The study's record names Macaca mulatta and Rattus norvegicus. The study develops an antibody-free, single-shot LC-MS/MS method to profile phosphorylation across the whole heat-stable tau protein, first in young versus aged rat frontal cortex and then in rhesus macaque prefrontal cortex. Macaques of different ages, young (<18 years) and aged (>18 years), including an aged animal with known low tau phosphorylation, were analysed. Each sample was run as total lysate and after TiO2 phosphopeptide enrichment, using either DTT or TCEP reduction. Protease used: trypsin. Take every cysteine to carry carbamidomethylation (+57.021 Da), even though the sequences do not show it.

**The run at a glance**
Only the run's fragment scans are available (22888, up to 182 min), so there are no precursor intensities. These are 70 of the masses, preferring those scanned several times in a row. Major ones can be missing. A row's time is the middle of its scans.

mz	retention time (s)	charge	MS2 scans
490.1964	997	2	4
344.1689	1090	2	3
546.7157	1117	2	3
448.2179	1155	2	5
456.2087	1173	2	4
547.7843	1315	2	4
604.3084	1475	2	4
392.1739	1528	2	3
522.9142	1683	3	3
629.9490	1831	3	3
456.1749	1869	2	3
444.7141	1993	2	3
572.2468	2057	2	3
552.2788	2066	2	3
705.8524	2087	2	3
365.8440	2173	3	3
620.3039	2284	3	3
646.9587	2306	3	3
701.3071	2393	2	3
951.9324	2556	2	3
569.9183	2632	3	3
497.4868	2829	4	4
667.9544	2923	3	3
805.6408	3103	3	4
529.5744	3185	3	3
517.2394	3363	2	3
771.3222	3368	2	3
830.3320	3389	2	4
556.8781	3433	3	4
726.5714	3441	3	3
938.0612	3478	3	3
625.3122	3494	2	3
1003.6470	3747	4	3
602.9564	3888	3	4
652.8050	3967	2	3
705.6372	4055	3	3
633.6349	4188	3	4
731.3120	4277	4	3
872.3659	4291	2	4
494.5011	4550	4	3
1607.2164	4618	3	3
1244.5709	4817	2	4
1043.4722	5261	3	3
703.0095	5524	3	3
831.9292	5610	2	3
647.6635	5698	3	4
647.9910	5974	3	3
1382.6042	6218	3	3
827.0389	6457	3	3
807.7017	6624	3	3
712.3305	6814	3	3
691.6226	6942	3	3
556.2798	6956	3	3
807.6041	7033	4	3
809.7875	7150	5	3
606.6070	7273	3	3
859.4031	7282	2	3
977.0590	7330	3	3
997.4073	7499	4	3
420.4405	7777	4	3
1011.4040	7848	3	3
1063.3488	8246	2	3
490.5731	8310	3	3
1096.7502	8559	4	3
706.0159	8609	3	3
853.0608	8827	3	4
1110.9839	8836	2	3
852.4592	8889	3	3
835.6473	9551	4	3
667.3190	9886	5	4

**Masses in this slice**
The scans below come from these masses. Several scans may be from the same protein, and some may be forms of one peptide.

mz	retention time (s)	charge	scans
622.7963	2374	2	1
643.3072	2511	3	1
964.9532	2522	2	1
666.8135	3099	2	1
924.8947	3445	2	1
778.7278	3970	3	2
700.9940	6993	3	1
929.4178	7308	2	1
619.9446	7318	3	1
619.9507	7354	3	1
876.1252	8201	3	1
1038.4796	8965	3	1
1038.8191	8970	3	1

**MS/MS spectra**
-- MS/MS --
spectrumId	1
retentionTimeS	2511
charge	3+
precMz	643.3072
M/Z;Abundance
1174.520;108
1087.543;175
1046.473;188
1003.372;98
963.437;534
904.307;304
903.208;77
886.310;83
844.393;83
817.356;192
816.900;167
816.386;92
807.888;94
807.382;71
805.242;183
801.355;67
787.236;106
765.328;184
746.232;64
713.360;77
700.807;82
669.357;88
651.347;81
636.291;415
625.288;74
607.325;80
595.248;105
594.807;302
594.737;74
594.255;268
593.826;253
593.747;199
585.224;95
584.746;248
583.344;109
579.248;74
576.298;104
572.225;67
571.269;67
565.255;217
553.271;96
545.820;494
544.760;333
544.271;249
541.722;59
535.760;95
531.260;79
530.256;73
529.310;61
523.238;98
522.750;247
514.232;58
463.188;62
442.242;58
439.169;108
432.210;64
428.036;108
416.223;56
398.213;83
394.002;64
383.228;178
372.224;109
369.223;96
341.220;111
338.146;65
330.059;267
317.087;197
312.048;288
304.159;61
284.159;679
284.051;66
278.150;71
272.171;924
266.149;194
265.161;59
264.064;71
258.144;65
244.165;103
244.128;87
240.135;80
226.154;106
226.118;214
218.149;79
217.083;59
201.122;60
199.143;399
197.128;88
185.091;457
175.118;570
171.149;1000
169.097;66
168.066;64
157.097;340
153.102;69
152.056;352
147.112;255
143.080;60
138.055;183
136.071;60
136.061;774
Interpretation: VVETVKQT[+79.9663]PTEASSSER
Estimated probability: 95%
What each peak is:
y1 175.118
y2 304.159
y5 565.255
y6 636.291
y7 765.328
y9 963.437
y12 2+ 700.807
b2 199.143
y10-H3PO4 1046.473
y11-H3PO4 1174.520
y15-H3PO4 2+ 816.386
b9-H2O 2+ 522.750
a2 171.149

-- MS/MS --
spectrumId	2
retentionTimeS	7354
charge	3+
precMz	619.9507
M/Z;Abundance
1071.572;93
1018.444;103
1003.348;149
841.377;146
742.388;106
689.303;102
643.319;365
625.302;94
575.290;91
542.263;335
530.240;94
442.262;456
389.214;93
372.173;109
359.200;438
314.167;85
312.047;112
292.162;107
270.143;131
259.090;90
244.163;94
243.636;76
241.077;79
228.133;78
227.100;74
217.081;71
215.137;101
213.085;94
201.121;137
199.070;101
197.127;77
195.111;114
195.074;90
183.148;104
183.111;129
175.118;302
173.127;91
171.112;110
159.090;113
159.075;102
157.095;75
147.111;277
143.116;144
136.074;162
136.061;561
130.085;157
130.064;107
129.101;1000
Interpretation: TGLEELVLSEM[+15.9949]NS[+79.9663]PSR
Estimated probability: 99%
What each peak is:
y1 175.118
y3 359.200
y8 1003.348
b2 159.075
b5 530.240
b6 643.319
b7 742.388
y5-H3PO4 542.263
y6-H3PO4 689.303
y9-H3PO4 1018.444
y14-H2O 2+ 841.377
a3 244.163
LEE internal 372.173

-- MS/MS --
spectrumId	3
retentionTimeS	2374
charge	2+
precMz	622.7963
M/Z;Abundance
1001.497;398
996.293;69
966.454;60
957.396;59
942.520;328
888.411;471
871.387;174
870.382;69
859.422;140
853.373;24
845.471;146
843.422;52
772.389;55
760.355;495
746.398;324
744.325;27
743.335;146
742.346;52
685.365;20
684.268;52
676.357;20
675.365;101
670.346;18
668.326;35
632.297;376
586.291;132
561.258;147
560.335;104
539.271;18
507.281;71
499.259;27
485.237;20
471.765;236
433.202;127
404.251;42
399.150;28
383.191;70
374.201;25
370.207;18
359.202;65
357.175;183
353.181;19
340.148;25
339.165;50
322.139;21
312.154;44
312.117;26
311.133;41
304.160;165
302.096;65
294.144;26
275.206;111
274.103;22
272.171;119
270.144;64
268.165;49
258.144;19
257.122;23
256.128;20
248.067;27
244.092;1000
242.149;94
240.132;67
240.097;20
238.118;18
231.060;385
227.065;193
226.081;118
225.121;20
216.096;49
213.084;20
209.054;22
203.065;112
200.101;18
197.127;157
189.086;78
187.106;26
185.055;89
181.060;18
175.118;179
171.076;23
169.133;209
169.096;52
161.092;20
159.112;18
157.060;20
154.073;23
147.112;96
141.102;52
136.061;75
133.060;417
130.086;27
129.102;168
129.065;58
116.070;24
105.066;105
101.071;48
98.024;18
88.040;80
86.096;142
Interpretation: DQLQQAQEER
Estimated probability: 99%
What each peak is:
y1 175.118
y2 304.160
y3 433.202
y4 561.258
y5 632.297
y6 760.355
y7 888.411
y8 1001.497
b2 244.092
b3 357.175
b4 485.237
y6-H2O 742.346
y6-NH3 743.335
y7-NH3 871.387
b2-H2O 226.081
b2-NH3 227.065
b3-H2O 339.165
b3-NH3 340.148
a1 88.040
a2 216.096
QA internal 200.101
QL internal 242.149
QQ internal 257.122
QLQ internal 370.207
imm. L/I 86.096
imm. Q 101.071
Looks chimeric with: DDAPVADGVEKK/2 at m/z 622.31, with y1 147.112, b2 231.060, y2 275.206, b3 302.096, b4 399.150, y3 404.251, y5 560.335, y6 675.365, y7 746.398, y8 845.471, y9 942.520

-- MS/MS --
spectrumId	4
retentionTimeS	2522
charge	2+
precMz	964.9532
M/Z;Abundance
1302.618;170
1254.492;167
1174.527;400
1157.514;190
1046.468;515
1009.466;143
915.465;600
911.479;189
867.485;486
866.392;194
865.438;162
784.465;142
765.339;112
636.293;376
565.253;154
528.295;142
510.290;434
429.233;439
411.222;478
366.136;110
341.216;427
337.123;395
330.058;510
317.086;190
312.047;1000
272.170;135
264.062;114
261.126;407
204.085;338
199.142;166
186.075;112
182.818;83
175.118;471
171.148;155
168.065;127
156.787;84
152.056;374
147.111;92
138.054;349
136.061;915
Interpretation: VVETVKQT[+79.9663]PTEASSSER at M+1
Estimated probability: 85%
Alternative assignments: VVETVKQTPT[+79.9663]EASSSER at M+1, probability 10%
What each peak is (best match):
y1 175.118
y5 565.253
y6 636.293
y7 765.339
y8 866.392
b2 199.142
b4 429.233
b5 528.295
b7 784.465
y10-H3PO4 1046.468
y11-H3PO4 1174.527
y11-H2O 1254.492
y12-H3PO4 1302.618
b4-H2O 411.222
b5-H2O 510.290
b8-H3PO4 867.485
a2 171.148
precursor-H3PO4 2+ 915.465

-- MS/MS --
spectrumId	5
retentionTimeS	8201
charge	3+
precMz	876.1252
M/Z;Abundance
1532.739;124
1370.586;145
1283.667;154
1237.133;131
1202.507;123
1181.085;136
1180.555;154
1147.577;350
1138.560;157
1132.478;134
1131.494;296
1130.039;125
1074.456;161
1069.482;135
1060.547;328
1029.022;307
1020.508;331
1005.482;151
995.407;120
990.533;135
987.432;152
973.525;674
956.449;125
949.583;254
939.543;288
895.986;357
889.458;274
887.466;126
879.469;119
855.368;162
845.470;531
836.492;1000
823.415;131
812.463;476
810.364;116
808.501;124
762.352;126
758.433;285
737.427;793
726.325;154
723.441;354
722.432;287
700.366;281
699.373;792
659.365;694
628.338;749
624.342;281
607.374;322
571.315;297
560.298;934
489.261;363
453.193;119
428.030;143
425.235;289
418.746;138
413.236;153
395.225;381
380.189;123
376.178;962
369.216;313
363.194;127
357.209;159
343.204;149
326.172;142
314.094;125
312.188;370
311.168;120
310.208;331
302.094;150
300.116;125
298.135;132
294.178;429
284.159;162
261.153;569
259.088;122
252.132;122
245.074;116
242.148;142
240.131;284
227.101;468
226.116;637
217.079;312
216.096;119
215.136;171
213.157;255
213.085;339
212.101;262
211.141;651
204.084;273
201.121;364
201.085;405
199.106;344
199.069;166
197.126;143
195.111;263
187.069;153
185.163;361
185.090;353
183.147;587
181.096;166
Interpretation: VLPLTTPLVDGEDESSGASVVAIDNK
Estimated probability: 90%
What each peak is:
y2 261.153
y3 376.178
y4 489.261
y5 560.298
y6 659.365
y7 758.433
y8 845.470
y10 973.525
y11 1060.547
y12 1147.577
b2 213.157
b3 310.208
b7 722.432
b6-H2O 607.374
a2 185.163
SGA internal 216.096
PLT-H2O internal 294.178
DGE internal 302.094
PLT internal 312.188
ASVV internal 357.209
PLTT internal 413.236
PLVD internal 425.235

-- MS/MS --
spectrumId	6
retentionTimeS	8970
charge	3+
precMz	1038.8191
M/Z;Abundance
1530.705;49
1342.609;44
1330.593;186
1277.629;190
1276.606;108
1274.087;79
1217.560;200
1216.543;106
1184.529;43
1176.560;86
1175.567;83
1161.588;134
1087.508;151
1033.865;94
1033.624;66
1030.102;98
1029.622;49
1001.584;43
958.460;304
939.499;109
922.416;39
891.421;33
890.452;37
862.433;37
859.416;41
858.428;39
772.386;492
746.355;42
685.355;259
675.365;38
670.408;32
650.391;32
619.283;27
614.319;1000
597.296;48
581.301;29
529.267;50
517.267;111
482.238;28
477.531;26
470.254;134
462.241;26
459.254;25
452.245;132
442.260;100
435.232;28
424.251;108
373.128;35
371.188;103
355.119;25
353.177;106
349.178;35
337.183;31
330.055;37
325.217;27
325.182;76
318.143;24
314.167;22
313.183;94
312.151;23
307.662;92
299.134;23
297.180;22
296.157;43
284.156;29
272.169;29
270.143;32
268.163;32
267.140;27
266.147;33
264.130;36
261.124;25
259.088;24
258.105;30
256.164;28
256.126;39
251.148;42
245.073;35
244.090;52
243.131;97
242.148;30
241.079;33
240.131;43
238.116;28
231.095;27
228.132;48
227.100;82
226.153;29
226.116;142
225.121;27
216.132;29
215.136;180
Interpretation: ELAGVLPQ[+0.9840]VHGS[+79.9663]WESLNEEWSAPPASSR
Estimated probability: 45%
Alternative assignments: ELAGVLPQVHGS[+79.9663]WESLNEEWSAPPASSR at M+1, probability 40%; anything else, probability 15%
What each peak is (best match):
y3 349.178
y5 517.267
y6 614.319
y6 2+ 307.662
y7 685.355
y8 772.386
y9 958.460
y10 1087.508
y11 1216.543
y12 1330.593
y14 1530.705
b2 243.131
b3 314.167
b4 371.188
b5 470.254
y6-NH3 597.296
y23-H3PO4 2+ 1274.087
b2-H2O 225.121
b3-H2O 296.157
b4-H2O 353.177
b5-H2O 452.245
a2 215.136
a5 442.260
PQ[+0.9840] internal 227.100
LN internal 228.132
EE-CO internal 231.095
SAP-H2O internal 238.116
EE-H2O internal 241.079
LAG internal 242.148
NE internal 244.090
SAP internal 256.126
EE internal 259.088
APP internal 266.147
APPA internal 337.183
NEE-H2O internal 355.119
NEE internal 373.128

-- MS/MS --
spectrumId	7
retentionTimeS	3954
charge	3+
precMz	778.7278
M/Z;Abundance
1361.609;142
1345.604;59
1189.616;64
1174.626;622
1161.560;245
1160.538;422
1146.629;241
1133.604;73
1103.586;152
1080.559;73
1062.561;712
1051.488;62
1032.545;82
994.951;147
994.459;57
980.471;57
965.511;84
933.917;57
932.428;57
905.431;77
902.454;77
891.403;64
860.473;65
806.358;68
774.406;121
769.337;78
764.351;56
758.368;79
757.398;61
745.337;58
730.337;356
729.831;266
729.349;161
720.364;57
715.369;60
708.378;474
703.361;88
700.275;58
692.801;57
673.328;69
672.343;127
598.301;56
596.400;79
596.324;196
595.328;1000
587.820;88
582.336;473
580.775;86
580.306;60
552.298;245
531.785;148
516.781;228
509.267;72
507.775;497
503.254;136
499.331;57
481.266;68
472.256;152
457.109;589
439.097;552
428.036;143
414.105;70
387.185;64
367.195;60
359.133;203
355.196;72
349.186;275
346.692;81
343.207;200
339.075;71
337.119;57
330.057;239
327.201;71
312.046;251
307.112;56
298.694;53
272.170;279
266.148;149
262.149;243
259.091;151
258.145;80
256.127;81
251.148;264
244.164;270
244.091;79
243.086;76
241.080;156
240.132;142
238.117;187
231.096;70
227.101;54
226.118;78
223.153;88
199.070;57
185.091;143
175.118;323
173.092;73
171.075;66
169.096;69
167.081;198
Interpretation: RAPAAQPPATAAAPSAVGS[+79.9663]PAAAPR
Estimated probability: 99%
What each peak is:
y1 175.118
y2 272.170
y3 343.207
y6 582.336
y8 806.358
y9 905.431
y12 1160.538
y12 2+ 580.775
b6 595.328
b7 2+ 346.692
b9 860.473
b10 2+ 481.266
b11 1032.545
b11 2+ 516.781
b12 1103.586
b12 2+ 552.298
b13 1174.626
b13 2+ 587.820
b16 2+ 715.369
y8-H3PO4 708.378
y11-H3PO4 965.511
y12-H3PO4 1062.561
y12-H3PO4 2+ 531.785
y13-H3PO4 1133.604
y16-NH3 2+ 729.349
b10-H2O 2+ 472.256
b11-H2O 2+ 507.775
a13 1146.629
PS-H2O internal 167.081
AP internal 169.096
AT internal 173.092
PS internal 185.091
QP internal 226.118
APS-H2O internal 238.117
APA internal 240.132
APS internal 256.127
SAV internal 258.145
PPA internal 266.148
PSAV internal 355.196
PPAT internal 367.195
PPATAA internal 509.267

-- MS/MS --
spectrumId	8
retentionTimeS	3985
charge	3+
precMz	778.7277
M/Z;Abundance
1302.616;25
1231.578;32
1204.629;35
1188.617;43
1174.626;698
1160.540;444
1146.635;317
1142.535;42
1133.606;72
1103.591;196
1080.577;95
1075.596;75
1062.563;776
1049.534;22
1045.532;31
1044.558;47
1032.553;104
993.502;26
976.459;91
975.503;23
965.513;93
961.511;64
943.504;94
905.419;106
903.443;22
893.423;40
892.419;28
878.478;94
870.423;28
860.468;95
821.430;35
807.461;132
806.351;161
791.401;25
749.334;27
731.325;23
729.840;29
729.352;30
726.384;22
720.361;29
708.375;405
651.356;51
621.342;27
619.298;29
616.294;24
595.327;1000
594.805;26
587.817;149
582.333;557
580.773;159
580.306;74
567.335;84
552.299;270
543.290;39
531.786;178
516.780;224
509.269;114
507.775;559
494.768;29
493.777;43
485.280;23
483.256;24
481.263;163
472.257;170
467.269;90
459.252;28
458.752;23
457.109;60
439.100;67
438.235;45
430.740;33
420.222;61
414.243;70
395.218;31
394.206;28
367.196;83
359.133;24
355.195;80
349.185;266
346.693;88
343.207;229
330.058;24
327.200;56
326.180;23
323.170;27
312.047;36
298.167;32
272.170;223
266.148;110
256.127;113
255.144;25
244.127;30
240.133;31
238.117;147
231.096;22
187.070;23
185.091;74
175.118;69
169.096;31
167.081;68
Same precursor as scan 7. Recurring here: scan 7's y1, y2, y3, y6, y8, y9, y12 and y12 2+.
Interpretation: RAPAAQPPATAAAPSAVGS[+79.9663]PAAAPR
Estimated probability: 99%
What each peak is:
y1 175.118
y2 272.170
y3 343.207
y4 414.243
y5 485.280
y6 582.333
y7 749.334
y8 806.351
y9 905.419
y10 976.459
y12 1160.540
y12 2+ 580.773
y13 1231.578
y13 2+ 616.294
y14 1302.616
y19 2+ 870.423
b5 467.269
b6 595.327
b6 2+ 298.167
b7 2+ 346.693
b8 2+ 395.218
b9 860.468
b9 2+ 430.740
b10 961.511
b10 2+ 481.263
b11 1032.553
b11 2+ 516.780
b12 1103.591
b12 2+ 552.299
b13 1174.626
b13 2+ 587.817
y2-NH3 255.144
y3-NH3 326.180
y7-H3PO4 651.356
y7-H2O 731.325
y8-H3PO4 708.375
y10-H3PO4 878.478
y11-H3PO4 965.513
y11-H3PO4 2+ 483.256
y12-H3PO4 1062.563
y12-H2O 1142.535
y12-H3PO4 2+ 531.786
y13-H3PO4 1133.606
y14-H3PO4 1204.629
y19-H3PO4 2+ 821.430
b10-H2O 943.504
b10-H2O 2+ 472.257
b11-H2O 2+ 507.775
b12-H2O 2+ 543.290
a6 567.335
a12 1075.596
a13 1146.635
PS-H2O internal 167.081
AP internal 169.096
PS internal 185.091
APS-H2O internal 238.117
APA internal 240.133
ATA internal 244.127
APS internal 256.127
PPA internal 266.148
QPP internal 323.170
PSAV internal 355.195
PPAT internal 367.196
AQPP internal 394.206
PPATA internal 438.235
PPATAA internal 509.269

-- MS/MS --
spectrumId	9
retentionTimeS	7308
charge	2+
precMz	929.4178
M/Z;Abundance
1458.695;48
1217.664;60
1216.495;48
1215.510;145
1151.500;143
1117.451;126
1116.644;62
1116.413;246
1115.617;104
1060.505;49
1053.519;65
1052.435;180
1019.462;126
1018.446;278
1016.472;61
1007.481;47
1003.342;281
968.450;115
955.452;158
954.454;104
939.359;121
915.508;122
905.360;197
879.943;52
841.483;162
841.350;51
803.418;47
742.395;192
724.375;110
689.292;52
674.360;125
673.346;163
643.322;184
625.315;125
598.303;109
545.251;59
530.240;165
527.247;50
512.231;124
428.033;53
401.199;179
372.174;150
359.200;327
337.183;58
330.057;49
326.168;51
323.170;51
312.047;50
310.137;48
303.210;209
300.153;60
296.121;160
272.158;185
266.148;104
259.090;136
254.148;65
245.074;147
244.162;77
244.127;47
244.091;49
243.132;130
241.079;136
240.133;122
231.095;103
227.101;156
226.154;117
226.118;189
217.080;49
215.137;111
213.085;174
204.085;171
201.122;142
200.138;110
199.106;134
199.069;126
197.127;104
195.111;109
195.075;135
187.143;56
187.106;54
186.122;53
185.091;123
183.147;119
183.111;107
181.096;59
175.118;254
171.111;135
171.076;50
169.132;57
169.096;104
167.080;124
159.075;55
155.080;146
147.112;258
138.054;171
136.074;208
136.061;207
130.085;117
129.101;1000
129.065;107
The same neutral mass as scan 2, in a different charge state. Shared peaks include scan 2's b2, b5, b6, b7, y1, y3 and y8.
Interpretation: TGLEELVLSEM[+15.9949]NS[+79.9663]PSR
Estimated probability: 95%
What each peak is:
y1 175.118
y3 359.200
y8 1003.342
y10 1215.510
b2 159.075
b3 272.158
b4 401.199
b5 530.240
b6 643.322
b7 742.395
y6-H3PO4 689.292
y8-H3PO4 905.360
y9-H3PO4 1018.446
y9-CH4SO 1052.435
y10-CH4SO 1151.500
b3-H2O 254.148
b5-H2O 512.231
b6-H2O 625.315
b7-H2O 724.375
a3 244.162
GLE internal 300.153
LEE internal 372.174

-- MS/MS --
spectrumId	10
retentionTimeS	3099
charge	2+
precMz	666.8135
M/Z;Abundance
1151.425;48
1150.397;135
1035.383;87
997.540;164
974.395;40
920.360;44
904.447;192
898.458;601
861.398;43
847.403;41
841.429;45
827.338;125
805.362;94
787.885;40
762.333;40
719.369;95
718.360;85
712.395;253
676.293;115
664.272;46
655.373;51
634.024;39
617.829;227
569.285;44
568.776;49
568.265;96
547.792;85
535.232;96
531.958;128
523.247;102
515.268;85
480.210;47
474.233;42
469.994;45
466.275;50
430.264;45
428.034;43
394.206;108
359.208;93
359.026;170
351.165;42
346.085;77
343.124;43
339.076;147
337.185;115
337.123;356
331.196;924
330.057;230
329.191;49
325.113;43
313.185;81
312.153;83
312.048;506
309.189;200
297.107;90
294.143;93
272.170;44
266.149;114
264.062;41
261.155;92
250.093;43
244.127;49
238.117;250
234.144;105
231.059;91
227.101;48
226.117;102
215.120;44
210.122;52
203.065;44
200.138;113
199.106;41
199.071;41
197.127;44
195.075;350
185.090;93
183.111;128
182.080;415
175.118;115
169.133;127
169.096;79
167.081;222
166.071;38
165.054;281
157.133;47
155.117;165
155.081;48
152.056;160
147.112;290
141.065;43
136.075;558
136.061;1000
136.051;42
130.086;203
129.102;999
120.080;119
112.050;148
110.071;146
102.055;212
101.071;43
Interpretation: AS[+79.9663]PVGEGPQVPSK
Estimated probability: 99%
What each peak is:
y1 147.112
y2 234.144
y3 331.196
y4 430.264
y6 655.373
y7 712.395
y8 841.429
y9 898.458
y11 2+ 547.792
y1-H2O 129.102
y1-NH3 130.086
y3-H2O 313.185
b2-H3PO4 141.065
b3-H3PO4 238.117
b4-H3PO4 337.185
b5-H3PO4 394.206
b6-H3PO4 523.247
b10-H3PO4 904.447
imm. Q 101.071
imm. E 102.055

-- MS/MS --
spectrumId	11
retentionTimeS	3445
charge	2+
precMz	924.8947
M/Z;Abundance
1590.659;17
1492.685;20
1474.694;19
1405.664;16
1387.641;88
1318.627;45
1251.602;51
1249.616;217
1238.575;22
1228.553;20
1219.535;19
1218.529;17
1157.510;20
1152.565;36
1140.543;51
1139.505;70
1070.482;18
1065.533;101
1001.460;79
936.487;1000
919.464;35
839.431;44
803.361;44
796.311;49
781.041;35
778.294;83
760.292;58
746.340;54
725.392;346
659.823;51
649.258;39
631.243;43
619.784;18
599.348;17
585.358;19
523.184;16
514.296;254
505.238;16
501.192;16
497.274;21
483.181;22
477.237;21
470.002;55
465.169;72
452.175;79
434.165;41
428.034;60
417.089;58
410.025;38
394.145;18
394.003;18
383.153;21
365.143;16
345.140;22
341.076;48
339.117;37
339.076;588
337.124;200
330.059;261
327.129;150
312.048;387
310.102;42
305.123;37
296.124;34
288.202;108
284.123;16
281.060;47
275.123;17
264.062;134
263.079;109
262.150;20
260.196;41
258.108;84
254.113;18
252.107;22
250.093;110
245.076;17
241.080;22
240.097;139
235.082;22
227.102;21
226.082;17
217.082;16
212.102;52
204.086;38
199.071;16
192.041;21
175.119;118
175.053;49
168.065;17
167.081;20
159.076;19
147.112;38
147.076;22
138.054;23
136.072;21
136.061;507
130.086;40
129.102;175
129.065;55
Interpretation: EQSSS[+79.9663]PSEPNPNPELR at M+1
Estimated probability: 98%
What each peak is:
y1 175.119
y2 288.202
y4 514.296
y6 725.392
y7 839.431
y8 936.487
y9 1065.533
y10 1152.565
y11 1249.616
y14 1590.659
b2 258.108
b3 345.140
y4-NH3 497.274
y8-NH3 919.464
y12-H3PO4 1318.627
y12-H3PO4 2+ 659.823
y13-H3PO4 1405.664
y14-H3PO4 1492.685
b2-H2O 240.097
b2-NH3 241.080
b3-H2O 327.129
b5-H3PO4 501.192

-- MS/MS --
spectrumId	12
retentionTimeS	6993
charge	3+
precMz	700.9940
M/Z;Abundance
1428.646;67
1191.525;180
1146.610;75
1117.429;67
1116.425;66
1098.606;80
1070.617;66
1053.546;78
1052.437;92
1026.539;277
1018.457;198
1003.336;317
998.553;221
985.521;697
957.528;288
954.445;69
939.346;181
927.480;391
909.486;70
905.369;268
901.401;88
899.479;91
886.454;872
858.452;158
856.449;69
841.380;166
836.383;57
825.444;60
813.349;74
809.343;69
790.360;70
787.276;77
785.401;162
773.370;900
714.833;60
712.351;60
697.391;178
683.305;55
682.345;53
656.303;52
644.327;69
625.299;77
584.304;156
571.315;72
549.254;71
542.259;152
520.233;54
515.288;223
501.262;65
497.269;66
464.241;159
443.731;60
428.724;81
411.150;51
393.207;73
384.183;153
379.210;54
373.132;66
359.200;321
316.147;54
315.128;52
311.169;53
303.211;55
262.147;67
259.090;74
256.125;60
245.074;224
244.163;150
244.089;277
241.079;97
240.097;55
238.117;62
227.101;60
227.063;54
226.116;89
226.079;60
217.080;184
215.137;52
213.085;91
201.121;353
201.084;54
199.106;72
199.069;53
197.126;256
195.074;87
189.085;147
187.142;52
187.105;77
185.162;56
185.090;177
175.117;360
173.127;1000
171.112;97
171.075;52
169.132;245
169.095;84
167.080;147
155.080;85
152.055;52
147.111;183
Against scan 2, the neutral mass is about 243.13 Da heavier. Recurring here: scan 2's y1, y3 and y8. Shifted by that mass: scan 2's b5 to 773.370 (b7 here), b6 to 886.454 (b8 here), b7 to 985.521 (b9 here).
Interpretation: SRTGLEELVLSEM[+15.9949]NS[+79.9663]PSR
Estimated probability: 98%
What each peak is:
y1 175.117
y2 262.147
y3 359.200
y6 787.276
y8 1003.336
y9 1116.425
b5 515.288
b6 644.327
b7 773.370
b8 886.454
b8 2+ 443.731
b9 985.521
b10 1098.606
y5-H3PO4 542.259
y8-H3PO4 905.369
y8-CH4SO 939.346
y9-H3PO4 1018.457
y9-CH4SO 1052.437
y14-H2O 2+ 841.380
a9 957.528
y9 13C 1117.429

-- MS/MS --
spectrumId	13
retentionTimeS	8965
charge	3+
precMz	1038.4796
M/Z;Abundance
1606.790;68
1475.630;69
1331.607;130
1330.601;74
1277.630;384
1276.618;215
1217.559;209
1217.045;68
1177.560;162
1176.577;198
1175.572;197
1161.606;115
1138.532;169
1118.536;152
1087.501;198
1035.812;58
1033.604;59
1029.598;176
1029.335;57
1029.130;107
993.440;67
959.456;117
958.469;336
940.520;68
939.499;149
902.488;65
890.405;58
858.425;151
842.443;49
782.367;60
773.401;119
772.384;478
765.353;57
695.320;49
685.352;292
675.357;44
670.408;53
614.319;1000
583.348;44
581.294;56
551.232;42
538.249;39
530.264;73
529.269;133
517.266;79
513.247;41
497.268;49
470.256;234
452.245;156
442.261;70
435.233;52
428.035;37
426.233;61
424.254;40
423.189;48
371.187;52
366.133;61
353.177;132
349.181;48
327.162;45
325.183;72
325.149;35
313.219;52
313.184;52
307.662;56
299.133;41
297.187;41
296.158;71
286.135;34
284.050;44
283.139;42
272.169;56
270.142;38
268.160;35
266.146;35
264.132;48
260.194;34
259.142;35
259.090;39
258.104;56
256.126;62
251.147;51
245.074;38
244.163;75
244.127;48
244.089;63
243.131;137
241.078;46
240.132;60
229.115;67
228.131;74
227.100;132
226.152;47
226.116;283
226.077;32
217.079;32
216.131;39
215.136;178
Interpretation: ELAGVLPQVHGSWES[+79.9663]LNEEWSAPPASSR
Estimated probability: 45%
Alternative assignments: ELAGVLPQVHGS[+79.9663]WESLNEEWSAPPASSR, probability 45%
What each peak is (best match):
y3 349.181
y5 517.266
y5 2+ 259.142
y6 614.319
y6 2+ 307.662
y7 685.352
y8 772.384
y9 958.469
y10 1087.501
y12 1330.601
b2 243.131
b4 371.187
b5 470.256
b6 583.348
y22-H3PO4 2+ 1217.045
b3-H2O 296.158
b4-H2O 353.177
b5-H2O 452.245
a2 215.136
a5 442.261
AGV internal 228.131
SAP internal 256.126
APP internal 266.146
PQV internal 325.183

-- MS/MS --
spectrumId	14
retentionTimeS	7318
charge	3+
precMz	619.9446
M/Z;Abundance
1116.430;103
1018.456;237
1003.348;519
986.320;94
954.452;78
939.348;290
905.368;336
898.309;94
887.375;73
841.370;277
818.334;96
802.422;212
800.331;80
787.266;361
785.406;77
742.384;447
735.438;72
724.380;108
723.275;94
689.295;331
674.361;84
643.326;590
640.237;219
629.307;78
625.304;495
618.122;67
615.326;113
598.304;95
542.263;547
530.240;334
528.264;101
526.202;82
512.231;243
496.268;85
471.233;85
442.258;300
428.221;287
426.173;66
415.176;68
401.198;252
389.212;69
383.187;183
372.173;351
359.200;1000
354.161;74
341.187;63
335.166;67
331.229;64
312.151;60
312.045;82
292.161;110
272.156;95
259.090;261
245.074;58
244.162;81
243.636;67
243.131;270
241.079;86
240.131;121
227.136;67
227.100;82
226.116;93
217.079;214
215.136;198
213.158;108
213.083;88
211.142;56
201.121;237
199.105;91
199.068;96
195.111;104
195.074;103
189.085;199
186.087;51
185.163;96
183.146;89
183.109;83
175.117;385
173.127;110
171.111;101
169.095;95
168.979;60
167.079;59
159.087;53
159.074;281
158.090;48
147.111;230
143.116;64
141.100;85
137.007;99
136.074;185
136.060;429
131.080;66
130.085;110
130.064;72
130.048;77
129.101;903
Same neutral mass as scan 9, in a different charge state and at about the same time. Recurring here: that scan's b3, b4, b5, b6, b7, y1, y3 and y8.
Interpretation: TGLEELVLSEM[+15.9949]NS[+79.9663]PSR
Estimated probability: 90%
What each peak is:
y1 175.117
y3 359.200
y4 526.202
y5 640.237
y6 787.266
y8 1003.348
y9 1116.430
b2 159.074
b3 272.156
b4 401.198
b5 530.240
b6 643.326
b7 742.384
y1-NH3 158.090
y3-H2O 341.187
y4-H3PO4 428.221
y5-H3PO4 542.263
y6-H3PO4 689.295
y6-CH4SO 723.275
y7-H3PO4 818.334
y7-H2O 898.309
y8-H3PO4 905.368
y8-CH4SO 939.348
y8-NH3 986.320
y9-H3PO4 1018.456
y14-H2O 2+ 841.370
b4-H2O 383.187
b5-H2O 512.231
b6-H2O 625.304
b7-H2O 724.380
a2 131.080
a3 244.162
a6 615.326
GL-CO internal 143.116
GL internal 171.111
LS-CO internal 173.127
LS-H2O internal 183.109
LV-CO internal 185.163
SE-CO internal 189.085
SE-H2O internal 199.068
LS internal 201.121
LV internal 213.158
LE-CO internal 215.136
SE internal 217.079
EE-H2O internal 241.079
LE internal 243.131
EE internal 259.090
LEE-H2O internal 354.161
LEE internal 372.173

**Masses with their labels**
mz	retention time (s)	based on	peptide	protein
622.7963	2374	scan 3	DQLQQAQEER	Gripap1
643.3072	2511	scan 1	VVETVKQT[+79.9663]PTEASSSER	Tsc22d1
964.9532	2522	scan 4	VVETVKQT[+79.9663]PTEASSSER at M+1 (site uncertain)	Tsc22d1
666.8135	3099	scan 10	AS[+79.9663]PVGEGPQVPSK	Cdc42ep1
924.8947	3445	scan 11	EQSSS[+79.9663]PSEPNPNPELR at M+1	Cdc42ep1
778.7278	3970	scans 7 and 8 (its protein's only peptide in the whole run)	RAPAAQPPATAAAPSAVGS[+79.9663]PAAAPR	Zbed5 (rests on one peptide)
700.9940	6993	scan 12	SRTGLEELVLSEM[+15.9949]NS[+79.9663]PSR	Gripap1
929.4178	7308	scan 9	TGLEELVLSEM[+15.9949]NS[+79.9663]PSR	Gripap1
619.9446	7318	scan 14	TGLEELVLSEM[+15.9949]NS[+79.9663]PSR	Gripap1
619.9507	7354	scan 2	TGLEELVLSEM[+15.9949]NS[+79.9663]PSR	Gripap1
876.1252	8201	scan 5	VLPLTTPLVDGEDESSGASVVAIDNK	Tsc22d1
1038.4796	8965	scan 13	ELAGVLPQVHGSWES[+79.9663]LNEEWSAPPASSR (site uncertain)	Cdc42ep1
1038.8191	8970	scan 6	ELAGVLPQ[+0.9840]VHGS[+79.9663]WESLNEEWSAPPASSR (uncertain)	Cdc42ep1

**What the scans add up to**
- Scans 1, 4 and 5: 2 peptides of TSC22 domain family protein 1 (Tsc22d1, P62501, Rattus norvegicus). These scans cover residues 439-455 and 935-960 of its 1050 residues.
- Scans 2, 3, 9, 12 and 14: 3 peptides of GRIP1-associated protein 1 (Gripap1, Q9JHZ4, Rattus norvegicus). These scans cover residues 566-575 and 637-654 of its 837 residues.
- Scans 6, 10, 11 and 13: 3 peptides of Cdc42 effector protein 1 (Cdc42ep1, A1A5P0, Rattus norvegicus). These scans cover residues 190-205, 297-309 and 336-363 of its 388 residues.